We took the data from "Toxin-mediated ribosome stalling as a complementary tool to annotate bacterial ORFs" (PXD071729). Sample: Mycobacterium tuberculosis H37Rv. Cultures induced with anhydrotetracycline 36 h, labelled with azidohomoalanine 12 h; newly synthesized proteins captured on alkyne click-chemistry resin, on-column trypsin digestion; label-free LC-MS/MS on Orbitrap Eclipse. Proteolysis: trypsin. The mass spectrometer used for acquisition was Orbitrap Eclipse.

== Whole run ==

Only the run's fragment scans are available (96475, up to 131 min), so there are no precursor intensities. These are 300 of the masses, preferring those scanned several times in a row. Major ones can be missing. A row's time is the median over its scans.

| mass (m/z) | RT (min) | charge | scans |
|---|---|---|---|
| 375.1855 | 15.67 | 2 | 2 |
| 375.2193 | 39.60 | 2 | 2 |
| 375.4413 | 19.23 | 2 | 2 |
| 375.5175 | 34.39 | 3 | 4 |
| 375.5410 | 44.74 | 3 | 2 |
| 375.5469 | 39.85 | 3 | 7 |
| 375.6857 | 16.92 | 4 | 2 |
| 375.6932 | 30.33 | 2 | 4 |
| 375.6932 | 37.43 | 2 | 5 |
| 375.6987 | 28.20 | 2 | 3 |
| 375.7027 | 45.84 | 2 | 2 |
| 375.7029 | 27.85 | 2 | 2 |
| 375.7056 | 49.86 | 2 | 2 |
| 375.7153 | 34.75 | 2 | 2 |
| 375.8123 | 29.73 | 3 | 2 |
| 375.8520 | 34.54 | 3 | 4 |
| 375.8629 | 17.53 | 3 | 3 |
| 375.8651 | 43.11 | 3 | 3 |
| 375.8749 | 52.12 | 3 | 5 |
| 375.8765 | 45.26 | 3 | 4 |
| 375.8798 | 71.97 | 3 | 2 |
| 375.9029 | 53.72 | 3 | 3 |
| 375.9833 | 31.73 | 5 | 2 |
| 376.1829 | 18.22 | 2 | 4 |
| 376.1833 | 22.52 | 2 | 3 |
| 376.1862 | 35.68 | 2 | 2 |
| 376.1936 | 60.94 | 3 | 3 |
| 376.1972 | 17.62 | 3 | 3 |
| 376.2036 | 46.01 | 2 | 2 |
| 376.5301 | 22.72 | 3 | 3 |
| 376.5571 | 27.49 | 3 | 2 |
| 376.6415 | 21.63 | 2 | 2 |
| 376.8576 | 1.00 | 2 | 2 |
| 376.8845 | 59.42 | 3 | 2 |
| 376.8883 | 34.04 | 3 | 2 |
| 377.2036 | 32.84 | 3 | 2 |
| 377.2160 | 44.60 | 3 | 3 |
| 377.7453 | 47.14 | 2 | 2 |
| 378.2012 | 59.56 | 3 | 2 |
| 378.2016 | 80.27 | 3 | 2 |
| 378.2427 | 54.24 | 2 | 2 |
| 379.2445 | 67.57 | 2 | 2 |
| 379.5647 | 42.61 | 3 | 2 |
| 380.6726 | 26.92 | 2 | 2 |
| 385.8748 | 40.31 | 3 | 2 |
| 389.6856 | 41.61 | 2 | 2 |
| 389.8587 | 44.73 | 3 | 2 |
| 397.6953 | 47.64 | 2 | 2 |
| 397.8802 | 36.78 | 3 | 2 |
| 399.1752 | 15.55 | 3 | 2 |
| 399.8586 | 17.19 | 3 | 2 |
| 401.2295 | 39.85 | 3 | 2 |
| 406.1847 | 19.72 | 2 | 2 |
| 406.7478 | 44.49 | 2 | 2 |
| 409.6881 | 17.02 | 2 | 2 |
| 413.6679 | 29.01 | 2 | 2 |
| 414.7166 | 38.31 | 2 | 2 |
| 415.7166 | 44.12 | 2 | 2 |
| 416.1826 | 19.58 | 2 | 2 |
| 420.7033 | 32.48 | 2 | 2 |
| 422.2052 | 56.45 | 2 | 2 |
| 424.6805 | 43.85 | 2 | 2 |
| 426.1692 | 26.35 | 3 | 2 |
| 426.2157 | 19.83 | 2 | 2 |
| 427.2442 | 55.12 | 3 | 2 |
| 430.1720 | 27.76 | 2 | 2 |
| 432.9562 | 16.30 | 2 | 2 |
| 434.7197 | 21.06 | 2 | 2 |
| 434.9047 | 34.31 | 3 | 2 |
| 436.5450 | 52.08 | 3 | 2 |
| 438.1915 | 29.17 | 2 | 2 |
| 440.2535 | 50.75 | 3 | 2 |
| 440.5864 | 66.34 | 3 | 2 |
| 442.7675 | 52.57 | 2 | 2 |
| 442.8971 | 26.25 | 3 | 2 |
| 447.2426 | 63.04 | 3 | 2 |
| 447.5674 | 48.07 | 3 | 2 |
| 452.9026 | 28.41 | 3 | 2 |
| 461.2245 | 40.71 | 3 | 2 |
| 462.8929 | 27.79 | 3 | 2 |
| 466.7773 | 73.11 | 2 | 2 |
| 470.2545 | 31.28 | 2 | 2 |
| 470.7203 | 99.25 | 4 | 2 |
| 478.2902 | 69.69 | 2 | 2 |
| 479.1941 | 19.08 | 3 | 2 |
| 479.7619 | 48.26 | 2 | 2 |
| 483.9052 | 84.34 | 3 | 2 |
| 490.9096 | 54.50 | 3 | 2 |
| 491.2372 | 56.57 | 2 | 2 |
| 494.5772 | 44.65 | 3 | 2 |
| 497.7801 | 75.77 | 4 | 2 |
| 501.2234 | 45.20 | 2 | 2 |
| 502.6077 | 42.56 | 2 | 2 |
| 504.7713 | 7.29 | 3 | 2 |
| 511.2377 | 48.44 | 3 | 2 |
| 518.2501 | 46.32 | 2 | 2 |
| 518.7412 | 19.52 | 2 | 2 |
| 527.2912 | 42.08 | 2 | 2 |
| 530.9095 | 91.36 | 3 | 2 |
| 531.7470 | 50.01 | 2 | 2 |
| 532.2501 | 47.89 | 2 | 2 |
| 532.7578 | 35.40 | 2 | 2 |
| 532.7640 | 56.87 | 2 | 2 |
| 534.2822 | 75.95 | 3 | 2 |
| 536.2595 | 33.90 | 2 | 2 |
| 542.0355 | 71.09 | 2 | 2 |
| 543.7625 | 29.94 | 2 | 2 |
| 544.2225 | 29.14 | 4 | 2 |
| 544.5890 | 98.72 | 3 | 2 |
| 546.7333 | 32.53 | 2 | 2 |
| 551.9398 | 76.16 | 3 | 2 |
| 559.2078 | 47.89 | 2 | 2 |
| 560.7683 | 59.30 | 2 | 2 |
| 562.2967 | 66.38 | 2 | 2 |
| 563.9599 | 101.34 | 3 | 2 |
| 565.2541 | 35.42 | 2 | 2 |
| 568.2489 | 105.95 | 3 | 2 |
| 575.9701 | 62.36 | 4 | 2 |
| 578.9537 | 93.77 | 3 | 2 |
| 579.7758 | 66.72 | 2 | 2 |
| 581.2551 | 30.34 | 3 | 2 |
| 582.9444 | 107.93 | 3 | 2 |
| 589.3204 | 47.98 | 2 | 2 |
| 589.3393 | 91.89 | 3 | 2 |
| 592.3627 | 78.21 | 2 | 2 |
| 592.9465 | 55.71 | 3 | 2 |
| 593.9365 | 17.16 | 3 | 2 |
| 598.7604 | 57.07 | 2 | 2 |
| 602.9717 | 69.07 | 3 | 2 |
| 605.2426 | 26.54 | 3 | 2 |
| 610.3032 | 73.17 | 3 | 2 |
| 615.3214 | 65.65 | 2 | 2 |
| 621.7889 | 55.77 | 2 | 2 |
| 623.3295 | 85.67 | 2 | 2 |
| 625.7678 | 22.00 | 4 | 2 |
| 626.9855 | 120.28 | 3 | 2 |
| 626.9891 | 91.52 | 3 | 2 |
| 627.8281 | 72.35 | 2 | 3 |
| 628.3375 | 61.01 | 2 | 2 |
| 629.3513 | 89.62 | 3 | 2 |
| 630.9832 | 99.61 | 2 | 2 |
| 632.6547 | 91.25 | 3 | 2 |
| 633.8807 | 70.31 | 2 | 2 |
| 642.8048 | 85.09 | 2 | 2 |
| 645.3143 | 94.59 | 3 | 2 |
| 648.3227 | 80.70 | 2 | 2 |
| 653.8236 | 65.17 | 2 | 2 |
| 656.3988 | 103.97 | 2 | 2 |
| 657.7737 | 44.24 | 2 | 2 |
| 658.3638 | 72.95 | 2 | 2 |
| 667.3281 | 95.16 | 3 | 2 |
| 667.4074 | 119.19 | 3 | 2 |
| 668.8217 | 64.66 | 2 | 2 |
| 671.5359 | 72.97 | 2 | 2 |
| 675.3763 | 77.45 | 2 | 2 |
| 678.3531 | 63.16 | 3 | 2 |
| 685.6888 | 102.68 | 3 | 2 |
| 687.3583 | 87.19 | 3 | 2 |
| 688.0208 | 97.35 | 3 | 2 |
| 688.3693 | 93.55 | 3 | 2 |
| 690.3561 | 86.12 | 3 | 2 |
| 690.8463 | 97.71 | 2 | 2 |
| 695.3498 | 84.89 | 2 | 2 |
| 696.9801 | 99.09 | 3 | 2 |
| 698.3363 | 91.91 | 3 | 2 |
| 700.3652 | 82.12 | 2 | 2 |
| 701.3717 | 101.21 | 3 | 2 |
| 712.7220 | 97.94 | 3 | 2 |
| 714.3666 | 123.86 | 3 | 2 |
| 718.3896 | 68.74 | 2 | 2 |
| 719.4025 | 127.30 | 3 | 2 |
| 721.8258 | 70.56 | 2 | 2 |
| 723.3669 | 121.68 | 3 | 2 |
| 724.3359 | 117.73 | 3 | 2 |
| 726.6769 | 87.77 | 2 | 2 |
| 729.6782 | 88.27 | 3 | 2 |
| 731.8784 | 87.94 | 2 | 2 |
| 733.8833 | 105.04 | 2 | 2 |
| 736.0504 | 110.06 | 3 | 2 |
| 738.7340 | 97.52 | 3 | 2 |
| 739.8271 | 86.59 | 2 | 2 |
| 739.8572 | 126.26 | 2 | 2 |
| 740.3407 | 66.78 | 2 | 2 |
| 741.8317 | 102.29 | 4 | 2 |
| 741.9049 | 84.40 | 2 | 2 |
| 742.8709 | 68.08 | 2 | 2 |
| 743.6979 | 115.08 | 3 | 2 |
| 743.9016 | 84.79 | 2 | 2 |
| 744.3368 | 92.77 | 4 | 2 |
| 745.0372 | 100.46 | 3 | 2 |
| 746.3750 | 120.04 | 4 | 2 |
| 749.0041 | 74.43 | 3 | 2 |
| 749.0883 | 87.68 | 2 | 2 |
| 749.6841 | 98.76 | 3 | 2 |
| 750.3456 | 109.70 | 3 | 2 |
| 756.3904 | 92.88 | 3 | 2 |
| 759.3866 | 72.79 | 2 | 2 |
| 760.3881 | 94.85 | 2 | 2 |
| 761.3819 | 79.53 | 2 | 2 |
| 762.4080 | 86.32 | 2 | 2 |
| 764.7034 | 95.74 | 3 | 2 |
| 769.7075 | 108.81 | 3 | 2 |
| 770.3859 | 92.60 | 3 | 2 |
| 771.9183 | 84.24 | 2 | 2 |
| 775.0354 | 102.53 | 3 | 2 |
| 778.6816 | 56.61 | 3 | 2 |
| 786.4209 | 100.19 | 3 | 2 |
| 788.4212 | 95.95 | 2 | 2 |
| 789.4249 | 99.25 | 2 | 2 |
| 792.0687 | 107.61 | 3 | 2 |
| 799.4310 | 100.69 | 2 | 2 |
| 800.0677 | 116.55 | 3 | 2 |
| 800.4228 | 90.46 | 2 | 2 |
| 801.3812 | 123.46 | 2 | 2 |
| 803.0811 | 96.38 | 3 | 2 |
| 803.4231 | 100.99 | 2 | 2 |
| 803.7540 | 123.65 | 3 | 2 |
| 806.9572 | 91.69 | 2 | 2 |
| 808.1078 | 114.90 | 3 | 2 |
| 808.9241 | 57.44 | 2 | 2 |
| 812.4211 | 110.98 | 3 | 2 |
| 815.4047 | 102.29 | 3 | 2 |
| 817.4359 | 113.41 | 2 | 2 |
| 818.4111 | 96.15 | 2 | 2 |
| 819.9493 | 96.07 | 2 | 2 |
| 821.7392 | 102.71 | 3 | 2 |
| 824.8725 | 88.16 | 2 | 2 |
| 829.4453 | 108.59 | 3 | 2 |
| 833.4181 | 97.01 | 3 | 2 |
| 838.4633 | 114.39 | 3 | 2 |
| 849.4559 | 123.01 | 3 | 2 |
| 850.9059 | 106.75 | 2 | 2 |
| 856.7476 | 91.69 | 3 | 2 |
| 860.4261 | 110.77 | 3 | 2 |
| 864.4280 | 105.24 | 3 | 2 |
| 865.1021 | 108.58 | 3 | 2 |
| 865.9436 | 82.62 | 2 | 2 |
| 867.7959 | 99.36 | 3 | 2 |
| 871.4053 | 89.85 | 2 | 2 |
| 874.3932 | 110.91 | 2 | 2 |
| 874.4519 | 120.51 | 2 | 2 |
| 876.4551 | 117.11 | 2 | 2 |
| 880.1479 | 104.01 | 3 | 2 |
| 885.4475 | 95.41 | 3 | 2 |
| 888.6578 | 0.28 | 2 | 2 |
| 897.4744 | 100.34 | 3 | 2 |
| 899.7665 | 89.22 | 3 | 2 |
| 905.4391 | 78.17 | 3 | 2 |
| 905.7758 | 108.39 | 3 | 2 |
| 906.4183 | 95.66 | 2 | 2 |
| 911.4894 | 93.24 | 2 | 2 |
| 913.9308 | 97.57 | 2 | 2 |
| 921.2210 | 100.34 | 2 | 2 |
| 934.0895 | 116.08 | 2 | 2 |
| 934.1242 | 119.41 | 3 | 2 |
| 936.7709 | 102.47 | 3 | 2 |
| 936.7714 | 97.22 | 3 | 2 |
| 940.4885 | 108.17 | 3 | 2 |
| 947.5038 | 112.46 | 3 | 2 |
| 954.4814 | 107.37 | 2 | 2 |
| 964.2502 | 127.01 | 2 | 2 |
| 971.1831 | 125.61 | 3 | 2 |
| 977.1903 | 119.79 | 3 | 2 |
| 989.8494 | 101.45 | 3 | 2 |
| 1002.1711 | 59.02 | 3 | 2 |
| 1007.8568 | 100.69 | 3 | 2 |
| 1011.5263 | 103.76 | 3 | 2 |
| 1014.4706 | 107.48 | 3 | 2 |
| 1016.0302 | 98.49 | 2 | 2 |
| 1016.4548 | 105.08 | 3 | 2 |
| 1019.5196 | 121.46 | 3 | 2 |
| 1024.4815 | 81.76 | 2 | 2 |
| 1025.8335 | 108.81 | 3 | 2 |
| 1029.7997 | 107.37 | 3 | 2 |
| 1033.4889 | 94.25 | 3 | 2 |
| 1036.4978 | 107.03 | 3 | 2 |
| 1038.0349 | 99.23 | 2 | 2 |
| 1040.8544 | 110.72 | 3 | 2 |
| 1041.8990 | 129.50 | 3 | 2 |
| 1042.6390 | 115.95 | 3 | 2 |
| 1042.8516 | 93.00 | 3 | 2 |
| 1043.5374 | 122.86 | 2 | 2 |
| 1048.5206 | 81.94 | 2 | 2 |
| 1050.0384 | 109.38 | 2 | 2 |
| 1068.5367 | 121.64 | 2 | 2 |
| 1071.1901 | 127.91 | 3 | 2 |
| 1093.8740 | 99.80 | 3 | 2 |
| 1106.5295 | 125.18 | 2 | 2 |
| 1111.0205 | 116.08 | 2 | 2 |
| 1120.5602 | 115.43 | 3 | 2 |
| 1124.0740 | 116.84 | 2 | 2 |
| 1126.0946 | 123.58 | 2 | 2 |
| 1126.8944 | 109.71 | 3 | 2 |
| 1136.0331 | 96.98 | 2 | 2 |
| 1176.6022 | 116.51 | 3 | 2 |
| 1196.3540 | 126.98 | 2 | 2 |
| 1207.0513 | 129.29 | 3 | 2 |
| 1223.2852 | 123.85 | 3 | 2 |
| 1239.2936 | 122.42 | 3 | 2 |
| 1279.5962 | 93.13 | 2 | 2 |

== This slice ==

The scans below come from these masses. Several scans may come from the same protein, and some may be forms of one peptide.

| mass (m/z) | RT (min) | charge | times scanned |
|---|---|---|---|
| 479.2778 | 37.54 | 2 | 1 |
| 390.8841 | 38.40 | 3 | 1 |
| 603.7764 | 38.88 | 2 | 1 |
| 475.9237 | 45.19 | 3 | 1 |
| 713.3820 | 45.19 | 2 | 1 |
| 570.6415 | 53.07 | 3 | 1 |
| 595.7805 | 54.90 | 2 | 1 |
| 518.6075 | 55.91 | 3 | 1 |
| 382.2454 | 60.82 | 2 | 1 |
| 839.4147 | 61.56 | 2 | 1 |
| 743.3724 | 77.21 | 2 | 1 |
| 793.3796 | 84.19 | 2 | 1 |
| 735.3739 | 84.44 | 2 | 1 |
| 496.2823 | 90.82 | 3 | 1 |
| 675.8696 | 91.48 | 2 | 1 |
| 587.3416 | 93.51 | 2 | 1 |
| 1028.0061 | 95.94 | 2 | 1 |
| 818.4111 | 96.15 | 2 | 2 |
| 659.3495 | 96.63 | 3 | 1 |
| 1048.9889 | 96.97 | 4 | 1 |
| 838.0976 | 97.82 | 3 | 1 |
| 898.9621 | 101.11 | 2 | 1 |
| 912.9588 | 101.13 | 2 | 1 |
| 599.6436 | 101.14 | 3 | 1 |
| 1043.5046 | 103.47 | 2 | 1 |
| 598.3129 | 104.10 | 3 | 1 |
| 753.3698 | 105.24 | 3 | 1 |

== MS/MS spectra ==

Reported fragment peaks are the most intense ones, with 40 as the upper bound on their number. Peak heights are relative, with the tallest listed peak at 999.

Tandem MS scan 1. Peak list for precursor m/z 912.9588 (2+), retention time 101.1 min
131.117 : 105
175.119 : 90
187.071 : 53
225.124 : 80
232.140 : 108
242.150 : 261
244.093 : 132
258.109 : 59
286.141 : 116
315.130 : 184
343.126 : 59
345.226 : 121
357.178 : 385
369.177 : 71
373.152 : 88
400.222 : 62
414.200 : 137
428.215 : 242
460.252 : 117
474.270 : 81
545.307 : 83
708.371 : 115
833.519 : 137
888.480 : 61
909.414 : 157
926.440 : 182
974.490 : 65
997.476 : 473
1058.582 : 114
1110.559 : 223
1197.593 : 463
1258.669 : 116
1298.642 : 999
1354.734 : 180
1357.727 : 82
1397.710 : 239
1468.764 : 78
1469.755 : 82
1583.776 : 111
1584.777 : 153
Top candidate: IQDAVTSLAW[Dioxidation]YAELGR
Probability correct: 90%
Could also be: none close
From: Biotin-dependent long chain acyl-coenzyme A carboxylase beta4 subunit (accD4, O53578)
Identified fragments: 1298.64 (y11) | 997.48 (y8) | 1197.59 (y10) | 357.18 (b3) | 242.15 (b2) | 428.22 (b4) | 1397.71 (y12) | 1110.56 (y9) | 315.13 (internal QDA) | 926.44 (y7) | 909.41 (y7-17) | 1584.78 (y14 iso1) | 414.20 (internal QDAV) | 244.09 (internal QD) | 345.23 (y3) | 286.14 (internal DAV) | 708.37 (y6) | 1583.78 (y14) | 232.14 (y2) | 175.12 (y1) | 545.31 (y5) | 474.27 (y4) | 225.12 (b2-17) | 400.22 (a4) | 187.07 (internal DA)

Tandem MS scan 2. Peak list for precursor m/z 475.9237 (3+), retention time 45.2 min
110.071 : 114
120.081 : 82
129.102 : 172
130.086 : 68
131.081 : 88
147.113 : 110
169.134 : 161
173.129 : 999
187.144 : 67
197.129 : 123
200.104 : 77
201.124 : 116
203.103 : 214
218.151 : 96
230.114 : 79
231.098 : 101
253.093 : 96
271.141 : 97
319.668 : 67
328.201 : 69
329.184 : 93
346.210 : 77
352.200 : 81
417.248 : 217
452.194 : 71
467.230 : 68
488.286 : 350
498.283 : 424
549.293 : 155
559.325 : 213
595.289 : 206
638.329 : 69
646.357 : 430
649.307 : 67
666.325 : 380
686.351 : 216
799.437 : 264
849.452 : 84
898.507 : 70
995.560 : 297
Top candidate: TVTEPVLHTTAEK
Probability correct: 98%
Could also be: none close
From: Biotin-dependent long chain acyl-coenzyme A carboxylase beta4 subunit (accD4, O53578)
Identified fragments: 173.13 (a2) | 498.28 (y9(2+)) | 995.56 (y9) | 799.44 (y7) | 686.35 (y6) | 203.10 (internal TT) | 129.10 (y1-18) | 169.13 (internal PV-28) | 549.29 (y5) | 197.13 (internal PV) | 201.12 (b2) | 110.07 (immonium H) | 147.11 (y1) | 231.10 (internal TE) | 329.18 (y3-18) | 898.51 (y8) | 130.09 (y1-17)
Apparently also in the isolation window: TLHDQALSAAAQAK, charge 3, m/z 475.59; its peaks: 218.15 (y2) | 346.21 (y3) | 352.20 (b3) | 417.25 (y4) | 467.23 (b4) | 488.29 (y5) | 559.33 (y6) | 595.29 (b5) | 646.36 (y7) | 666.33 (b6)

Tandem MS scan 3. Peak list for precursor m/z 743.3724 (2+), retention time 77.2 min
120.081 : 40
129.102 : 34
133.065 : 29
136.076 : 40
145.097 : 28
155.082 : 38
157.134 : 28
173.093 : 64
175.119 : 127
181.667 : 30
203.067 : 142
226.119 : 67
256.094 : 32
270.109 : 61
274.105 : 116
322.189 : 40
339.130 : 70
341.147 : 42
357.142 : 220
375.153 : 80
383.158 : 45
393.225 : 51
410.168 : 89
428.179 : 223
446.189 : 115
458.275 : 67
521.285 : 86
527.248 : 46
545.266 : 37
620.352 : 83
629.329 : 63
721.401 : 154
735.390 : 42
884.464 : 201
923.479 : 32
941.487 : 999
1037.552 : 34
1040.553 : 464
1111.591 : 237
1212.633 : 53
Top candidate: SDATAVGYTVQAFR
Probability correct: 99%
Could also be: none close
From: Uncharacterized ABC transporter ATP-binding protein Rv0073 (Rv0073, P9WQK5)
Identified fragments: 941.49 (y8) | 1040.55 (y9) | 1111.59 (y10) | 428.18 (b5-18) | 357.14 (b4-18) | 884.46 (y7) | 721.40 (y6) | 203.07 (b2) | 175.12 (y1) | 274.11 (b3) | 446.19 (b5) | 521.29 (y4) | 620.35 (y5) | 375.15 (b4) | 173.09 (internal AT) | 1212.63 (y11) | 393.23 (y3) | 527.25 (b6-18) | 322.19 (y2) | 120.08 (immonium F) | 136.08 (immonium Y) | 155.08 (internal AT-18) | 923.48 (y8-18) | 256.09 (b3-18) | 145.10 (internal AT-28)

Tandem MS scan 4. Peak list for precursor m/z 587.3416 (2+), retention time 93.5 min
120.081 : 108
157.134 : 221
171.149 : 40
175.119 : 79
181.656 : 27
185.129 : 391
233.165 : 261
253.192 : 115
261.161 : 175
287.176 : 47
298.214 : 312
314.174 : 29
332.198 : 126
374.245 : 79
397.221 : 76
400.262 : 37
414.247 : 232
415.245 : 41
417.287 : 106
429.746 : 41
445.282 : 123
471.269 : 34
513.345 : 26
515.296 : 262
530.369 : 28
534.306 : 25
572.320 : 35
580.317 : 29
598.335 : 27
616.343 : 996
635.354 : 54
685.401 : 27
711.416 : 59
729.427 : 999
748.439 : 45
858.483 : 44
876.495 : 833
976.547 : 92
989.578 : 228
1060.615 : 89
Top candidate: LNAAQALAFVR
Probability correct: 55%
Could also be: none close
From: Possible conserved protein CpsA (cpsA, O06347), if the peptide is right
Identified fragments: 120.08 (immonium F) | 175.12 (y1) | 858.48 (y8-17) | 429.75 (y8-17(2+))
Apparently also in the isolation window: LALFLTTPAAR, charge 2, m/z 587.35; its peaks: 185.13 (b2) | 298.21 (b3) | 414.25 (y4) | 445.28 (b4) | 515.30 (y5) | 616.34 (y6) | 729.43 (y7) | 876.50 (y8) | 989.58 (y9) | 1060.62 (y10)

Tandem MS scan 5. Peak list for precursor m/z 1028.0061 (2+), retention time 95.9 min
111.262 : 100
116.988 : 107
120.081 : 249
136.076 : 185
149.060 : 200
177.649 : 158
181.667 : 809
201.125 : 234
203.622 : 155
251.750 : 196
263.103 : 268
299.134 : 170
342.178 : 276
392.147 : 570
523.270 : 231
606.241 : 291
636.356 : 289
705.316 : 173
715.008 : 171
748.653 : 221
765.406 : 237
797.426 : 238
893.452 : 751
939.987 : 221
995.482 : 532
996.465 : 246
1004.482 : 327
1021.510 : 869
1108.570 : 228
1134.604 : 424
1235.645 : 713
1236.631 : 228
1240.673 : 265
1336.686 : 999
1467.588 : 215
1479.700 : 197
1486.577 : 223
Top candidate: FDEVDITTLQGAELANYR
Probability correct: 99%
Could also be: none close
From: Uncharacterized ABC transporter ATP-binding protein Rv0073 (Rv0073, P9WQK5)
Identified fragments: 1336.69 (y12) | 1021.51 (y9) | 893.45 (y8) | 1235.65 (y11) | 392.15 (b3) | 1134.60 (y10) | 1004.48 (y9-17) | 606.24 (b5) | 636.36 (y5) | 263.10 (b2) | 120.08 (immonium F) | 523.27 (y4) | 136.08 (immonium Y)

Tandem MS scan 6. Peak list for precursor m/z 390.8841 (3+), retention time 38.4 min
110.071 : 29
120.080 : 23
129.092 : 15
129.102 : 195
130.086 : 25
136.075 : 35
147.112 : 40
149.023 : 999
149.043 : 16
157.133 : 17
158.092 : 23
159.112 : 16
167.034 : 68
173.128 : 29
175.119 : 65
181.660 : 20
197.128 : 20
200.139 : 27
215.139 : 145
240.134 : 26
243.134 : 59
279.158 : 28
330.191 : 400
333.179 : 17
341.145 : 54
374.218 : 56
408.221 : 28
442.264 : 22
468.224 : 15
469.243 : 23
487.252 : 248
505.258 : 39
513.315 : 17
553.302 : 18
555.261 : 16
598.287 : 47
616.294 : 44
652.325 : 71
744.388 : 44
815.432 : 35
Top candidate: LELAKEPGGEK
Probability correct: 99%
Could also be: none close
From: Biotin-dependent long chain acyl-coenzyme A carboxylase beta4 subunit (accD4, O53578)
Identified fragments: 487.25 (y5) | 129.10 (y1-18) | 215.14 (a2) | 243.13 (b2) | 341.15 (internal EPGG) | 598.29 (y6-18) | 616.29 (y6) | 744.39 (y7) | 147.11 (y1) | 815.43 (y8) | 408.22 (y8(2+)) | 130.09 (y1-17) | 469.24 (y5-18) | 442.26 (internal ELAK) | 333.18 (y3)

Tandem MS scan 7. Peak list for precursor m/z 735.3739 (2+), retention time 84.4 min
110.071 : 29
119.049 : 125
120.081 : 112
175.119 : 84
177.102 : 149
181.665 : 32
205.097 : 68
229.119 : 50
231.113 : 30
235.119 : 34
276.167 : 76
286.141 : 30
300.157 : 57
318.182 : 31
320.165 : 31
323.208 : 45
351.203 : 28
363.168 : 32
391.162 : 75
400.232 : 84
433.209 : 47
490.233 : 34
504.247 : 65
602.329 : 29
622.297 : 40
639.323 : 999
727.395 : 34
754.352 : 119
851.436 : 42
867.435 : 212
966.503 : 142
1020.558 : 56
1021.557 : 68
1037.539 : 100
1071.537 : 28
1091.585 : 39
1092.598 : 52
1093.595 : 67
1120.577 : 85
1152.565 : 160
Top candidate: GFIDAVIDPHETR
Probability correct: 99%
Could also be: none close
From: Biotin-dependent long chain acyl-coenzyme A carboxylase beta4 subunit (accD4, O53578)
Identified fragments: 639.32 (y5) | 867.44 (y7) | 1152.57 (y10) | 177.10 (a2) | 966.50 (y8) | 754.35 (y6) | 120.08 (immonium F) | 1037.54 (y9) | 175.12 (y1) | 276.17 (y2) | 205.10 (b2) | 504.25 (b5) | 300.16 (internal IDA) | 229.12 (internal ID) | 433.21 (b4) | 622.30 (y5-17) | 235.12 (internal PH) | 318.18 (b3) | 286.14 (internal DAV) | 110.07 (immonium H)

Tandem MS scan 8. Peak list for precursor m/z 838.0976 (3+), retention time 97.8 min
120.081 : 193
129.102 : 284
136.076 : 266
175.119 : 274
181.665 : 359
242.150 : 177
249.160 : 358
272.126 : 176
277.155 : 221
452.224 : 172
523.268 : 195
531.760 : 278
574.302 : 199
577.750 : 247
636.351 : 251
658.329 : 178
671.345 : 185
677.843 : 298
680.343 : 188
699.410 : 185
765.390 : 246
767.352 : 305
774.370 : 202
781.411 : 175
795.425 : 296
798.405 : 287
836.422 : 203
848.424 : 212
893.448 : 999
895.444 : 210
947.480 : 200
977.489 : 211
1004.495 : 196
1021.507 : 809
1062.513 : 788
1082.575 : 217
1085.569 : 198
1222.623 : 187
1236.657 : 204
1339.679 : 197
Top candidate: SGAIKFDEVDITTLQGAELANYR with an M+1 precursor
Probability correct: 99%
Could also be: none close
From: Uncharacterized ABC transporter ATP-binding protein Rv0073 (Rv0073, P9WQK5)
Identified fragments: 893.45 (y8) | 1021.51 (y9) | 1062.51 (b10) | 531.76 (b10(2+)) | 175.12 (y1) | 136.08 (immonium Y) | 636.35 (y5) | 765.39 (y6) | 848.42 (b8) | 836.42 (y7) | 947.48 (b9) | 1004.50 (y9-17) | 523.27 (y4) | 120.08 (immonium F) | 680.34 (b13-18(2+)) | 242.15 (internal LQ) | 452.22 (y3)

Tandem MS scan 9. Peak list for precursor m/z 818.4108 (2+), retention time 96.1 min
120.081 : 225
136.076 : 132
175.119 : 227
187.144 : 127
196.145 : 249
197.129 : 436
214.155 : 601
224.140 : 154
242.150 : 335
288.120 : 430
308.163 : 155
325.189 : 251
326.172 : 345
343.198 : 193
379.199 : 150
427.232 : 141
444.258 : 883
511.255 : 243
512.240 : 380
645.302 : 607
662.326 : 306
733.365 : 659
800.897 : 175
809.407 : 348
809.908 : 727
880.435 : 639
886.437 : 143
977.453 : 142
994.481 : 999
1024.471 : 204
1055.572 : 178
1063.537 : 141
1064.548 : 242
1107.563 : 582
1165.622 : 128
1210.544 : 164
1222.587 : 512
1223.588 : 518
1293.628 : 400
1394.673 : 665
Top candidate: QLTADLNFAW[Dioxidation]PTAR
Probability correct: 90%
Could also be: none close
From: Biotin-dependent long chain acyl-coenzyme A carboxylase beta4 subunit (accD4, O53578)
Identified fragments: 994.48 (y8) | 444.26 (y4) | 1394.67 (y12) | 733.37 (y6) | 880.44 (y7) | 645.30 (y5-17) | 214.16 (a2) | 1107.56 (y9) | 1223.59 (y10 iso1) | 1222.59 (y10) | 288.12 (internal TAD) | 1293.63 (y11) | 512.24 (b5-17) | 809.41 (prec-18(2+)) | 326.17 (b3-17) | 242.15 (b2) | 662.33 (y5) | 325.19 (b3-18) | 511.26 (b5-18) | 175.12 (y1) | 120.08 (immonium F) | 343.20 (b3) | 224.14 (b2-18) | 886.44 (b8-17) | 977.45 (y8-17) | 427.23 (y4-17)

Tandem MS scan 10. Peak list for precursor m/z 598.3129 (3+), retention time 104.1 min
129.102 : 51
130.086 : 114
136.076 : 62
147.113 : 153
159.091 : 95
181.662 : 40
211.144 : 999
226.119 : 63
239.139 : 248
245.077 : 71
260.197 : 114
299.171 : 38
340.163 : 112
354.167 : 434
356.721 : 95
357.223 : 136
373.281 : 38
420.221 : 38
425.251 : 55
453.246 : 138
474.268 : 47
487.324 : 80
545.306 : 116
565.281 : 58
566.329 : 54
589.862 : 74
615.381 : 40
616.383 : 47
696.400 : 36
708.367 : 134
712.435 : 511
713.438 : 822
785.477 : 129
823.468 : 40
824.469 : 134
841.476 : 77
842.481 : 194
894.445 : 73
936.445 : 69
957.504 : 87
Relative to scan 1, the neutral mass is about 31.99 Da lighter. Recurring here: that scan's y4, y5 and y6. Shifted by that mass: scan 1's y7 to 894.45.
Top candidate: IQDAVTSLAWYAELGR
Probability correct: 90%
Could also be: none close
From: Biotin-dependent long chain acyl-coenzyme A carboxylase beta4 subunit (accD4, O53578)
Identified fragments: 708.37 (y6) | 545.31 (y5) | 159.09 (immonium W) | 894.45 (y7) | 136.08 (immonium Y) | 474.27 (y4)

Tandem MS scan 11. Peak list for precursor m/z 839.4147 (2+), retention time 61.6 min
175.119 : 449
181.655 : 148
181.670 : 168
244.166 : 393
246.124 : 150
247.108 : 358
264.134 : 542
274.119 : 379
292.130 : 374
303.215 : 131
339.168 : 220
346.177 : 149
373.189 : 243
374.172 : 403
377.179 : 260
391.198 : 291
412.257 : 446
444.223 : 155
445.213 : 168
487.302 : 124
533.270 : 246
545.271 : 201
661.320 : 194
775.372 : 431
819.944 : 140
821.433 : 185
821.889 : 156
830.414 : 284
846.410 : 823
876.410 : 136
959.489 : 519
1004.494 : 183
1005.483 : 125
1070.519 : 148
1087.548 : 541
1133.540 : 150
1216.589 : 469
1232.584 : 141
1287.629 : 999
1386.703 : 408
Top candidate: QYVAEQLANQGVSDR
Probability correct: 99%
Could also be: none close
From: Possible conserved protein CpsA (cpsA, O06347)
Identified fragments: 1287.63 (y12) | 846.41 (y8) | 264.13 (a2) | 1087.55 (y10) | 959.49 (y9) | 1216.59 (y11) | 175.12 (y1) | 775.37 (y7) | 1386.70 (y13) | 374.17 (b3-17) | 274.12 (b2-18) | 292.13 (b2) | 391.20 (b3) | 830.41 (prec-18(2+)) | 377.18 (y3) | 533.27 (y5) | 373.19 (b3-18) | 661.32 (y6) | 445.21 (b4-17) | 444.22 (b4-18) | 1070.52 (y10-17)

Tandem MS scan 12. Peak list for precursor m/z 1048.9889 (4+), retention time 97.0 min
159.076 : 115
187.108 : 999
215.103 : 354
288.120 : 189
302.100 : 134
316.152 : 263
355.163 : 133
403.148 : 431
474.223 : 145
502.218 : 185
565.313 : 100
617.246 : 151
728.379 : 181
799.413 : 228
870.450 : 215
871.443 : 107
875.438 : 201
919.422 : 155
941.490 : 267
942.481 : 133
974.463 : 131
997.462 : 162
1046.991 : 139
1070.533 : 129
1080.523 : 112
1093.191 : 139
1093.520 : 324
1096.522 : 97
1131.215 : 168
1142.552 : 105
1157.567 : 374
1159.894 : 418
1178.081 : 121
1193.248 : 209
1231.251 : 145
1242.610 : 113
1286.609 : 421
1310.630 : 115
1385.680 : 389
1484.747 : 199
Top candidate: DVTGEDVSLDELGGADHQASYGNIHQVVESEAAAYQYVR
Probability correct: 99%
Could also be: none close
From: Biotin-dependent long chain acyl-coenzyme A carboxylase beta4 subunit (accD4, O53578)
Identified fragments: 187.11 (a2) | 403.15 (internal TGED) | 1286.61 (y11) | 1159.89 (y32(3+)) | 1385.68 (y12) | 1157.57 (y10) | 215.10 (b2) | 1093.52 (y30(3+) iso1) | 941.49 (y8) | 316.15 (b3) | 799.41 (y6) | 870.45 (y7) | 875.44 (y15(2+)) | 1484.75 (y13) | 288.12 (internal TGE) | 502.22 (b5) | 728.38 (y5) | 617.25 (b6) | 474.22 (a5) | 1231.25 (y34(3+)) | 1093.19 (y30(3+)) | 302.10 (internal GED) | 355.16 (b4-18) | 1070.53 (y9) | 1178.08 (y21(2+)) | 159.08 (internal TG) | 1310.63 (y23(2+)) | 1142.55 (y20(2+)) | 565.31 (y4)

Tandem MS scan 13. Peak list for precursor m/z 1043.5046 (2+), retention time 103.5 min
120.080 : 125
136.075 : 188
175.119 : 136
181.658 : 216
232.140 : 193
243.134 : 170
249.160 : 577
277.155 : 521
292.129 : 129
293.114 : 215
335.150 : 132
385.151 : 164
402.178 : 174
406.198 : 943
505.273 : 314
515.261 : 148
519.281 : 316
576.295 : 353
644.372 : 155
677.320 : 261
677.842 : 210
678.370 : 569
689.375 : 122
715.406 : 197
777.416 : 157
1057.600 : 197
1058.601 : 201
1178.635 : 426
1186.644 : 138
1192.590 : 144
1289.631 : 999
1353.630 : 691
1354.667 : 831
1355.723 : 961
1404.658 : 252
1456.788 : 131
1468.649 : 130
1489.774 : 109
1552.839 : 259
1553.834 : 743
Top candidate: IYELVDPGSFM[Oxidation]EIGALC[Carbamidomethyl]R
Probability correct: 99%
Could also be: none close
From: Biotin-dependent long chain acyl-coenzyme A carboxylase beta4 subunit (accD4, O53578)
Identified fragments: 1289.63 (y12-64) | 406.20 (b3) | 1353.63 (y12) | 249.16 (a2) | 277.16 (b2) | 576.30 (y5) | 519.28 (b4) | 677.32 (y12(2+)) | 1404.66 (y13-64) | 136.08 (immonium Y) | 402.18 (internal GALC[Carbamidomethyl]) | 175.12 (y1) | 335.15 (y2) | 1468.65 (y13) | 292.13 (internal GSF) | 120.08 (immonium F) | 689.38 (y6)
Apparently also in the isolation window: GLSFGAPTPAETQLAGEIIGR, charge 2, m/z 1043.05; its peaks: 232.14 (y2) | 644.37 (y6) | 715.41 (y7) | 1057.60 (y10) | 1186.64 (y11) | 1552.84 (y15)

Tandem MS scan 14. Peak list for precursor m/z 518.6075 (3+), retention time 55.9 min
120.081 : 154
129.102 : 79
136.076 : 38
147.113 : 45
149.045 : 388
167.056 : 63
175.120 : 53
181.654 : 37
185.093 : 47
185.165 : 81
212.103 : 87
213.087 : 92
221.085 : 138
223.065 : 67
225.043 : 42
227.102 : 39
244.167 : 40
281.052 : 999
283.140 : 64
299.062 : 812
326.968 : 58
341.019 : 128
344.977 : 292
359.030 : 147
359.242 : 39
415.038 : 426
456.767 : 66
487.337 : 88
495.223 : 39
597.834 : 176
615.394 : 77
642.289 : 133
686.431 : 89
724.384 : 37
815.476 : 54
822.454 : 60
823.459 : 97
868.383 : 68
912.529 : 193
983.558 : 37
Top candidate: FPDPNAPEAQAIRK
Probability correct: 99%
Could also be: none close
From: Biotin-dependent long chain acyl-coenzyme A carboxylase beta4 subunit (accD4, O53578)
Identified fragments: 912.53 (y8) | 597.83 (y11(2+)) | 120.08 (immonium F) | 642.29 (b6) | 686.43 (y6) | 487.34 (y4) | 129.10 (y1-18) | 615.39 (y5) | 868.38 (b8) | 456.77 (y8(2+)) | 283.14 (internal PNA) | 815.48 (y7) | 147.11 (y1) | 495.22 (internal PDPNA) | 983.56 (y9)

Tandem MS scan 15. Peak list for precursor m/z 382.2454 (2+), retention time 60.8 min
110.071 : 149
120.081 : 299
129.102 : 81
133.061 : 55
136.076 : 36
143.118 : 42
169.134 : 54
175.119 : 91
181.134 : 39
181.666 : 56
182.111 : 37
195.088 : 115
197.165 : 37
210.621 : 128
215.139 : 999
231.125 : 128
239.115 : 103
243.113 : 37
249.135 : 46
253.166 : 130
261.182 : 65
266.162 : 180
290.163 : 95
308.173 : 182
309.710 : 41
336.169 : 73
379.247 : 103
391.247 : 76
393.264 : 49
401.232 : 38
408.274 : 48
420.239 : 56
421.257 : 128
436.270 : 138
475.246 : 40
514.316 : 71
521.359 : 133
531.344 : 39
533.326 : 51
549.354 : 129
Top candidate: KHGLIPV
Probability correct: 95%
Could also be: none close
From: Biotin-dependent long chain acyl-coenzyme A carboxylase beta4 subunit (accD4, O53578)
Identified fragments: 215.14 (y2) | 308.17 (internal HGL) | 266.16 (b2) | 110.07 (immonium H) | 436.27 (b4) | 521.36 (a5) | 549.35 (b5) | 421.26 (internal HGLI) | 408.27 (a4) | 249.14 (b2-17) | 531.34 (b5-18)

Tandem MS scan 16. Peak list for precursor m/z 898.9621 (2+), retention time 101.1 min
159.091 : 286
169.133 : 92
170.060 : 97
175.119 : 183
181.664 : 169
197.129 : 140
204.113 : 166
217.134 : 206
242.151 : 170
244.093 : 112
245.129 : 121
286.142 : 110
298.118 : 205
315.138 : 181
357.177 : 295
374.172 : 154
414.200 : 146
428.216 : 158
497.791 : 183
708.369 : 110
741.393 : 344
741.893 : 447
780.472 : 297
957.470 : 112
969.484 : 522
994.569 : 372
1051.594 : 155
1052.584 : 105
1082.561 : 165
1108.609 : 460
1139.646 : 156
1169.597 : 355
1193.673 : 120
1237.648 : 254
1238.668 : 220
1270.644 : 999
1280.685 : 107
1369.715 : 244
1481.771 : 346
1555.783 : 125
Relative to scan 1, this peptide measures about 27.99 Da lighter. Recurring here: scan 1's b2, b3, b4, y1 and y6. Shifted by that mass: that scan's y8 to 969.48, y9 to 1082.56, y10 to 1169.60, y11 to 1270.64, y12 to 1369.72.
Top candidate: IQDAVTSLAW[Trp->Kynurenin]YAELGR
Probability correct: 85%
Could also be: none close
From: Biotin-dependent long chain acyl-coenzyme A carboxylase beta4 subunit (accD4, O53578)
Identified fragments: 1270.64 (y11) | 969.48 (y8) | 1169.60 (y10) | 357.18 (b3) | 159.09 (immonium W) | 1369.72 (y12) | 175.12 (y1) | 242.15 (b2) | 1082.56 (y9) | 428.22 (b4) | 414.20 (internal QDAV) | 1555.78 (y14) | 286.14 (internal DAV) | 708.37 (y6)

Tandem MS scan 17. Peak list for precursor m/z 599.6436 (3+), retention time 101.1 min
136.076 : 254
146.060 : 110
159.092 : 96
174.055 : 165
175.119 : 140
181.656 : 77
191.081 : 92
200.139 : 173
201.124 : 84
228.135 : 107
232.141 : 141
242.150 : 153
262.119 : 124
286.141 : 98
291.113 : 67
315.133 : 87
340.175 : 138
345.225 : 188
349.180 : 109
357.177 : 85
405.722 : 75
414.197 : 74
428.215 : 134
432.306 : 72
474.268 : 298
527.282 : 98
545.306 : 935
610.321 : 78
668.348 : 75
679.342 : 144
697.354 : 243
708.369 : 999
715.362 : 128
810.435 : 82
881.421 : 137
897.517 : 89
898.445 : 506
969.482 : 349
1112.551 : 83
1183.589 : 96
The same neutral mass as scan 16, at another charge and at about the same time. Recurring here: scan 16's b2, b3, b4, y1, y6 and y8.
Top candidate: IQDAVTSLAW[Trp->Kynurenin]YAELGR
Probability correct: 90%
Could also be: none close
From: Biotin-dependent long chain acyl-coenzyme A carboxylase beta4 subunit (accD4, O53578)
Identified fragments: 708.37 (y6) | 545.31 (y5) | 898.45 (y7) | 969.48 (y8) | 474.27 (y4) | 136.08 (immonium Y) | 697.35 (b7-18) | 345.23 (y3) | 242.15 (b2) | 232.14 (y2) | 175.12 (y1) | 881.42 (y7-17) | 428.22 (b4) | 715.36 (b7) | 262.12 (internal AW[Trp->Kynurenin]) | 286.14 (internal DAV) | 527.28 (b5) | 159.09 (immonium W) | 315.13 (internal QDA) | 357.18 (b3) | 201.12 (internal VT) | 810.44 (b8-18) | 610.32 (b6-18) | 414.20 (internal QDAV)

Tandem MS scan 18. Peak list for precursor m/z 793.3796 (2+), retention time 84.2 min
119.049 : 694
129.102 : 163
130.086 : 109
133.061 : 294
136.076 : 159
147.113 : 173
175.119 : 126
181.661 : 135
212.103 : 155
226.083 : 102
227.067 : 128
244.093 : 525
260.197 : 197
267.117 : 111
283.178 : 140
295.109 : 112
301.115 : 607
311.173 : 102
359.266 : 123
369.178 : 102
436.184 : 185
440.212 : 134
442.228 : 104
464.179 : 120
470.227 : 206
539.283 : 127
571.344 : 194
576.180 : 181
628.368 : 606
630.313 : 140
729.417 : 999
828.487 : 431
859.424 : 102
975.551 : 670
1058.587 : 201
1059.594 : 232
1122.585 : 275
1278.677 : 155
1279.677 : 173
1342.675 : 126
Top candidate: DQGYM[Oxidation]FVTGPDVIK
Probability correct: 99%
Could also be: none close
From: Biotin-dependent long chain acyl-coenzyme A carboxylase beta4 subunit (accD4, O53578)
Identified fragments: 729.42 (y7) | 975.55 (y9) | 301.12 (b3) | 628.37 (y6) | 244.09 (b2) | 828.49 (y8) | 1122.59 (y10) | 1059.59 (y10-64 iso1) | 1058.59 (y10-64) | 260.20 (y2) | 571.34 (y5) | 436.18 (a4) | 1279.68 (y12-64 iso1) | 147.11 (y1) | 129.10 (y1-18) | 136.08 (immonium Y) | 1278.68 (y12-64) | 227.07 (b2-17) | 1342.68 (y12) | 359.27 (y3) | 464.18 (b4) | 130.09 (y1-17) | 226.08 (b2-18) | 369.18 (internal GPDV)

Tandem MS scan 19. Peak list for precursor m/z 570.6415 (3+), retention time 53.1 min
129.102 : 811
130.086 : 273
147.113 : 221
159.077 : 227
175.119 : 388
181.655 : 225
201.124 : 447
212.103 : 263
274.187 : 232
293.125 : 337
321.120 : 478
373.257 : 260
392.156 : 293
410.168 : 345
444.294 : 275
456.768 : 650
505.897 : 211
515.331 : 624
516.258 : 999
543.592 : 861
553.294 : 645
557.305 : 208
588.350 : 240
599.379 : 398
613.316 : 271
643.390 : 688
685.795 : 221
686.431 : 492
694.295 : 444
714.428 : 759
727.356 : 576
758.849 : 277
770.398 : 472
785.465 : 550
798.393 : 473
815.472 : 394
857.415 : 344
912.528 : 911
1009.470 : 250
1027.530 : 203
Compared with scan 14, this peptide measures about 156.10 Da heavier. Shared peaks include that scan's y1, y6, y7, y8 and y8(2+). Moved by the same mass: scan 14's b6 to 798.39 (b7 here).
Top candidate: RFPDPNAPEAQAIRK
Probability correct: 99%
Could also be: none close
From: Biotin-dependent long chain acyl-coenzyme A carboxylase beta4 subunit (accD4, O53578)
Identified fragments: 516.26 (b4) | 912.53 (y8) | 129.10 (y1-18) | 456.77 (y8(2+)) | 727.36 (b6) | 686.43 (y6) | 798.39 (b7) | 770.40 (a7) | 815.47 (y7) | 130.09 (y1-17) | 613.32 (b5) | 147.11 (y1)

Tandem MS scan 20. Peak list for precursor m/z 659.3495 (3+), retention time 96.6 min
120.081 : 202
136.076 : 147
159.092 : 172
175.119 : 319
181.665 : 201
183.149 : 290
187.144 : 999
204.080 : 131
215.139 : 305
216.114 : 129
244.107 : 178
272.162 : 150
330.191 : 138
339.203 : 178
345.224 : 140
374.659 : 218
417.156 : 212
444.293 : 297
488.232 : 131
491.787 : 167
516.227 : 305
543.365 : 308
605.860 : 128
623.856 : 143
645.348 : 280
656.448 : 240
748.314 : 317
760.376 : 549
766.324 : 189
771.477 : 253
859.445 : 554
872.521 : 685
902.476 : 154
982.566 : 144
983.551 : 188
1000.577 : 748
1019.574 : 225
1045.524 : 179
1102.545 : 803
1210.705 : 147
Top candidate: C[Carbamidomethyl]AGGAVYSPIQTDLVVAVR
Probability correct: 99%
Could also be: none close
From: Biotin-dependent long chain acyl-coenzyme A carboxylase beta4 subunit (accD4, O53578)
Identified fragments: 1000.58 (y9) | 872.52 (y8) | 175.12 (y1) | 748.31 (b8-18) | 543.37 (y5) | 516.23 (b6) | 444.29 (y4) | 771.48 (y7) | 656.45 (y6) | 417.16 (b5) | 766.32 (b8) | 983.55 (y9-17) | 339.20 (internal PIQ) | 491.79 (y9-18(2+)) | 136.08 (immonium Y) | 1210.71 (y11) | 982.57 (y9-18) | 345.22 (y3) | 488.23 (a6) | 204.08 (a2) | 605.86 (y11(2+))

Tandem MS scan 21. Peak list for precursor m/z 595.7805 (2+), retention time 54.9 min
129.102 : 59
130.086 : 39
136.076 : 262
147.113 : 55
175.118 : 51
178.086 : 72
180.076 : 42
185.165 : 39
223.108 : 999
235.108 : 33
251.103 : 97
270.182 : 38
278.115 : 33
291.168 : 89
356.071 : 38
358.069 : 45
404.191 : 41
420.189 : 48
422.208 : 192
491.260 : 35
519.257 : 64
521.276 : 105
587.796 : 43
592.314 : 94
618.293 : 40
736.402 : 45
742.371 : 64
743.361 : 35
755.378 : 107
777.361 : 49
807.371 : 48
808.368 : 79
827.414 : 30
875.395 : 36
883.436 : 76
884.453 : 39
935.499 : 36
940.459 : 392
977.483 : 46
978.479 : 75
Top candidate: SYGGAYAVMGSK
Probability correct: 99%
Could also be: none close
From: Biotin-dependent long chain acyl-coenzyme A carboxylase beta4 subunit (accD4, O53578)
Identified fragments: 223.11 (a2) | 940.46 (y10) | 136.08 (immonium Y) | 422.21 (y4) | 755.38 (y7) | 521.28 (y5) | 251.10 (b2) | 592.31 (y6) | 291.17 (y3) | 883.44 (y9) | 129.10 (y1-18) | 147.11 (y1) | 130.09 (y1-17) | 235.11 (internal AY) | 278.12 (internal YGG)

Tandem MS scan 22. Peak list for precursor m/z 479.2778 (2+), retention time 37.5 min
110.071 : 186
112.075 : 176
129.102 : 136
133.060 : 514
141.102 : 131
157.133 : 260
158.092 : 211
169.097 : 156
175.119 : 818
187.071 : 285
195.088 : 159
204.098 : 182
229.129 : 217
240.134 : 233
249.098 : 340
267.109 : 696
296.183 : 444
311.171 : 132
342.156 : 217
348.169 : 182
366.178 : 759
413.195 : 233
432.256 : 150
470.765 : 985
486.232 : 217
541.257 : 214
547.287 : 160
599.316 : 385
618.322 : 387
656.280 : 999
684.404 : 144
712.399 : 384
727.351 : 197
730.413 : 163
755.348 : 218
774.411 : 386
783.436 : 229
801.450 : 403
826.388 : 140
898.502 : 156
Top candidate: RAEELLAR
Probability correct: 95%
Could also be: none close
From: Uncharacterized ABC transporter ATP-binding protein Rv0073 (Rv0073, P9WQK5)
Identified fragments: 470.77 (prec-17(2+)) | 175.12 (y1) | 801.45 (y7) | 599.32 (b5) | 712.40 (b6) | 783.44 (b7) | 486.23 (b4) | 229.13 (y2-17) | 158.09 (y1-17) | 730.41 (y6) | 684.40 (a6)

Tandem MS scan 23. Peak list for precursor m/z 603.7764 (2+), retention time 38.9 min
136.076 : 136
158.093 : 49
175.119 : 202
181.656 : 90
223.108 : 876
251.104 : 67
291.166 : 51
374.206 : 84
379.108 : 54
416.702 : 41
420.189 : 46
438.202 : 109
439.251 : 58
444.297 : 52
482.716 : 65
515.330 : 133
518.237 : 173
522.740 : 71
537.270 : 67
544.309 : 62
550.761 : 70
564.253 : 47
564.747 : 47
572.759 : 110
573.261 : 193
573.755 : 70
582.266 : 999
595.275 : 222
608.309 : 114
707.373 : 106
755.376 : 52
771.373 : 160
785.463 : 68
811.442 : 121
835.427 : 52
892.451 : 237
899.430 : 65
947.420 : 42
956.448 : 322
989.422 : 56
Compared with scan 21, the neutral mass is about 15.99 Da heavier. The peaks in common include scan 21's b2 and y3. Shifted by that mass: scan 21's y4 to 438.20, y5 to 537.27, y6 to 608.31, y7 to 771.37, y9 to 899.43.
Top candidate: SYGGAYAVM[Oxidation]GSK
Probability correct: 99%
Could also be: none close
From: Biotin-dependent long chain acyl-coenzyme A carboxylase beta4 subunit (accD4, O53578)
Identified fragments: 223.11 (a2) | 956.45 (y10) | 892.45 (y10-64) | 771.37 (y7) | 136.08 (immonium Y) | 608.31 (y6) | 438.20 (y4) | 707.37 (y7-64) | 374.21 (y4-64) | 251.10 (b2) | 537.27 (y5) | 899.43 (y9) | 544.31 (y6-64) | 835.43 (y9-64) | 291.17 (y3) | 420.19 (y4-18)

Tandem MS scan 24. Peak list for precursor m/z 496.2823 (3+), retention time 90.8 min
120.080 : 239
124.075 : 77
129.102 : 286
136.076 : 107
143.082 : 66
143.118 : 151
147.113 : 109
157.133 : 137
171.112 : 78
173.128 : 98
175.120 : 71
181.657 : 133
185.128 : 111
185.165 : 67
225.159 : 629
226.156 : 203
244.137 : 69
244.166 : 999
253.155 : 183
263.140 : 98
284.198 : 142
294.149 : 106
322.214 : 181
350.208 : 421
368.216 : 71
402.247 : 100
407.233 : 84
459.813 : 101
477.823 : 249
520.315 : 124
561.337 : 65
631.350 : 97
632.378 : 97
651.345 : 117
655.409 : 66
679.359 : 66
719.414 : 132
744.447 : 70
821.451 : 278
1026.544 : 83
Top candidate: IAVIGADGAAQLLM[Oxidation]K
Probability correct: 99%
Could also be: none close
From: Biotin-dependent long chain acyl-coenzyme A carboxylase beta4 subunit (accD4, O53578)
Identified fragments: 129.10 (y1-18) | 821.45 (b10-18) | 284.20 (b3) | 157.13 (a2) | 719.41 (y6) | 520.32 (y4) | 185.13 (b2) | 147.11 (y1) | 294.15 (y2) | 631.35 (y5-17) | 407.23 (y3)

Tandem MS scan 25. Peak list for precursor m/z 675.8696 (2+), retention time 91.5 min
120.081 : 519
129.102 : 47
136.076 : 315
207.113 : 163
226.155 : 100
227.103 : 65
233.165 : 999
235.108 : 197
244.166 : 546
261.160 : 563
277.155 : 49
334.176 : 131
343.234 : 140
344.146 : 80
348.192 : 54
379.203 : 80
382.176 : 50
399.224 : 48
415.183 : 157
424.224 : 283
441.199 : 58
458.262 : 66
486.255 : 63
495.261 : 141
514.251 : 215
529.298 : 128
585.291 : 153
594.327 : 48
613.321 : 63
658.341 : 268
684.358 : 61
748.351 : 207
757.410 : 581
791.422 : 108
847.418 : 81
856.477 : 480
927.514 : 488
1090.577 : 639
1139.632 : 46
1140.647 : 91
Top candidate: FLYAVVEADVPK
Probability correct: 99%
Could also be: none close
From: Biotin-dependent long chain acyl-coenzyme A carboxylase beta4 subunit (accD4, O53578)
Identified fragments: 233.17 (a2) | 1090.58 (y10) | 757.41 (y7) | 261.16 (b2) | 244.17 (y2) | 120.08 (immonium F) | 927.51 (y9) | 856.48 (y8) | 136.08 (immonium Y) | 424.22 (b3) | 658.34 (y6) | 235.11 (internal YA) | 207.11 (internal YA-28) | 415.18 (internal VEAD) | 495.26 (b4) | 343.23 (y3) | 334.18 (internal YAV) | 529.30 (y5) | 226.16 (y2-18) | 458.26 (y4) | 348.19 (internal LYA) | 277.16 (internal LY) | 594.33 (b5) | 399.22 (internal AVVE) | 129.10 (y1-18)

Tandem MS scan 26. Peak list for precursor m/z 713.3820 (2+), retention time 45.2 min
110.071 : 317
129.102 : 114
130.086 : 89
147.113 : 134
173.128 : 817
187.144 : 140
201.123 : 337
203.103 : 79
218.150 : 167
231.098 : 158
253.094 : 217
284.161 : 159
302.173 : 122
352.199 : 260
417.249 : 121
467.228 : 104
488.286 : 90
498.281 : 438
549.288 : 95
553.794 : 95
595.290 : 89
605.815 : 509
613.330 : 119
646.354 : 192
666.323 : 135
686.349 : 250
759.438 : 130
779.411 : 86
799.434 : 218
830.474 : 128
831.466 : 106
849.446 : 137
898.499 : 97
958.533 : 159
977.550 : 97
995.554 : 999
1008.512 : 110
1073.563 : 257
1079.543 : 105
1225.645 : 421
The same neutral mass as scan 2, in a different charge state and at about the same time. The peaks in common include that scan's b2, y1, y5, y6, y7, y8, y9 and y9(2+).
Top candidate: TVTEPVLHTTAEK
Probability correct: 98%
Could also be: none close
From: Biotin-dependent long chain acyl-coenzyme A carboxylase beta4 subunit (accD4, O53578)
Identified fragments: 995.55 (y9) | 173.13 (a2) | 498.28 (y9(2+)) | 1225.65 (y11) | 201.12 (b2) | 110.07 (immonium H) | 686.35 (y6) | 799.43 (y7) | 284.16 (b3-18) | 231.10 (internal TE) | 147.11 (y1) | 302.17 (b3) | 613.33 (y11(2+)) | 129.10 (y1-18) | 898.50 (y8) | 977.55 (y9-18) | 549.29 (y5) | 553.79 (y10-18(2+)) | 130.09 (y1-17) | 203.10 (internal TT)
Apparently also in the isolation window: TLHDQALSAAAQAK, charge 2, m/z 712.88; its peaks: 218.15 (y2) | 352.20 (b3) | 417.25 (y4) | 467.23 (b4) | 488.29 (y5) | 646.35 (y7) | 666.32 (b6) | 759.44 (y8) | 779.41 (b7) | 830.47 (y9) | 958.53 (y10) | 1008.51 (b10) | 1073.56 (y11) | 1079.54 (b11)

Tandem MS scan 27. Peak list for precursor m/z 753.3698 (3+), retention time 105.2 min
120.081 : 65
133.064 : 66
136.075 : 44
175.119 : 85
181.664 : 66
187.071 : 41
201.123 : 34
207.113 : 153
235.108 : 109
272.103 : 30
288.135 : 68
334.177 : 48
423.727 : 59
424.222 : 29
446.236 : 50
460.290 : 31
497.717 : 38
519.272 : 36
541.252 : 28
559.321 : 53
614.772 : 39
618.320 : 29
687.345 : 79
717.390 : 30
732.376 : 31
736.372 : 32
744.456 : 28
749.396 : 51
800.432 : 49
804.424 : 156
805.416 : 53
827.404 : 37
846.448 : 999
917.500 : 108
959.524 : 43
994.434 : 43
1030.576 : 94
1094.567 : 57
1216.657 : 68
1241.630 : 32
Top candidate: SFVENYNLNM[Oxidation]AIPW[Trp->Kynurenin]IAAER
Probability correct: 90%
Could also be: none close
From: Biotin-dependent long chain acyl-coenzyme A carboxylase beta4 subunit (accD4, O53578)
Identified fragments: 846.45 (y7) | 207.11 (a2) | 235.11 (b2) | 1030.58 (y9) | 175.12 (y1) | 288.14 (internal PW[Trp->Kynurenin]) | 120.08 (immonium F) | 423.73 (y7(2+)) | 559.32 (y5) | 749.40 (y6) | 446.24 (y4) | 334.18 (b3) | 136.08 (immonium Y) | 959.52 (y8) | 732.38 (y6-17)

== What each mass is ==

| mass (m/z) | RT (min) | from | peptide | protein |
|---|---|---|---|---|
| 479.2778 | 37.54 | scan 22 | RAEELLAR | Rv0073 |
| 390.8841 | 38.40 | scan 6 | LELAKEPGGEK | accD4 |
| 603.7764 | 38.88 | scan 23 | SYGGAYAVM[Oxidation]GSK | accD4 |
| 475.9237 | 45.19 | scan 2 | TVTEPVLHTTAEK | accD4 |
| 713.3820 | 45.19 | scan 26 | TVTEPVLHTTAEK | accD4 |
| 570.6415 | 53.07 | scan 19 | RFPDPNAPEAQAIRK | accD4 |
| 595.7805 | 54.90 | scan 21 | SYGGAYAVMGSK | accD4 |
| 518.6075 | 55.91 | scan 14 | FPDPNAPEAQAIRK | accD4 |
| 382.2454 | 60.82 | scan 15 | KHGLIPV | accD4 |
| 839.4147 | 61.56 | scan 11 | QYVAEQLANQGVSDR | cpsA |
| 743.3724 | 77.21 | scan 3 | SDATAVGYTVQAFR | Rv0073 |
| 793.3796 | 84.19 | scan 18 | DQGYM[Oxidation]FVTGPDVIK | accD4 |
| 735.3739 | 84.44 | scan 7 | GFIDAVIDPHETR | accD4 |
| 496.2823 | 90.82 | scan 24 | IAVIGADGAAQLLM[Oxidation]K | accD4 |
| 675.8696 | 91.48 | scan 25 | FLYAVVEADVPK | accD4 |
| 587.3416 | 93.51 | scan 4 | LNAAQALAFVR (uncertain) | cpsA, if the peptide is right |
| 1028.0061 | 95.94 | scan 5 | FDEVDITTLQGAELANYR | Rv0073 |
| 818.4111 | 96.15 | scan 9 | QLTADLNFAW[Dioxidation]PTAR | accD4 |
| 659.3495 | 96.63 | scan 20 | C[Carbamidomethyl]AGGAVYSPIQTDLVVAVR | accD4 |
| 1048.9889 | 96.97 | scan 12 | DVTGEDVSLDELGGADHQASYGNIHQVVESEAAAYQYVR | accD4 |
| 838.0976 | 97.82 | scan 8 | SGAIKFDEVDITTLQGAELANYR with an M+1 precursor | Rv0073 |
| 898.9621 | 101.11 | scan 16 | IQDAVTSLAW[Trp->Kynurenin]YAELGR | accD4 |
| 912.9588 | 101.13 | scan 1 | IQDAVTSLAW[Dioxidation]YAELGR | accD4 |
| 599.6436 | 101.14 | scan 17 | IQDAVTSLAW[Trp->Kynurenin]YAELGR | accD4 |
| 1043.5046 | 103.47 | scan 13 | IYELVDPGSFM[Oxidation]EIGALC[Carbamidomethyl]R | accD4 |
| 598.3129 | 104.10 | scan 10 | IQDAVTSLAWYAELGR | accD4 |
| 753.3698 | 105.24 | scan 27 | SFVENYNLNM[Oxidation]AIPW[Trp->Kynurenin]IAAER | accD4 |

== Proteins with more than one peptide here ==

- Scans 1, 2, 6, 7, 9, 10, 12, 13, 14, 15, 16, 17, 18, 19, 20, 21, 23, 24, 25, 26 and 27: 16 peptides of Biotin-dependent long chain acyl-coenzyme A carboxylase beta4 subunit (accD4, O53578). These scans cover residues 2-14, 22-32, 49-66, 138-153, 172-243, 388-399, 407-494 and 516-522 of its 522 residues.
- Scans 3, 5, 8 and 22: 4 peptides of Uncharacterized ABC transporter ATP-binding protein Rv0073 (Rv0073, P9WQK5). These scans cover residues 61-83, 123-130 and 297-310 of its 330 residues.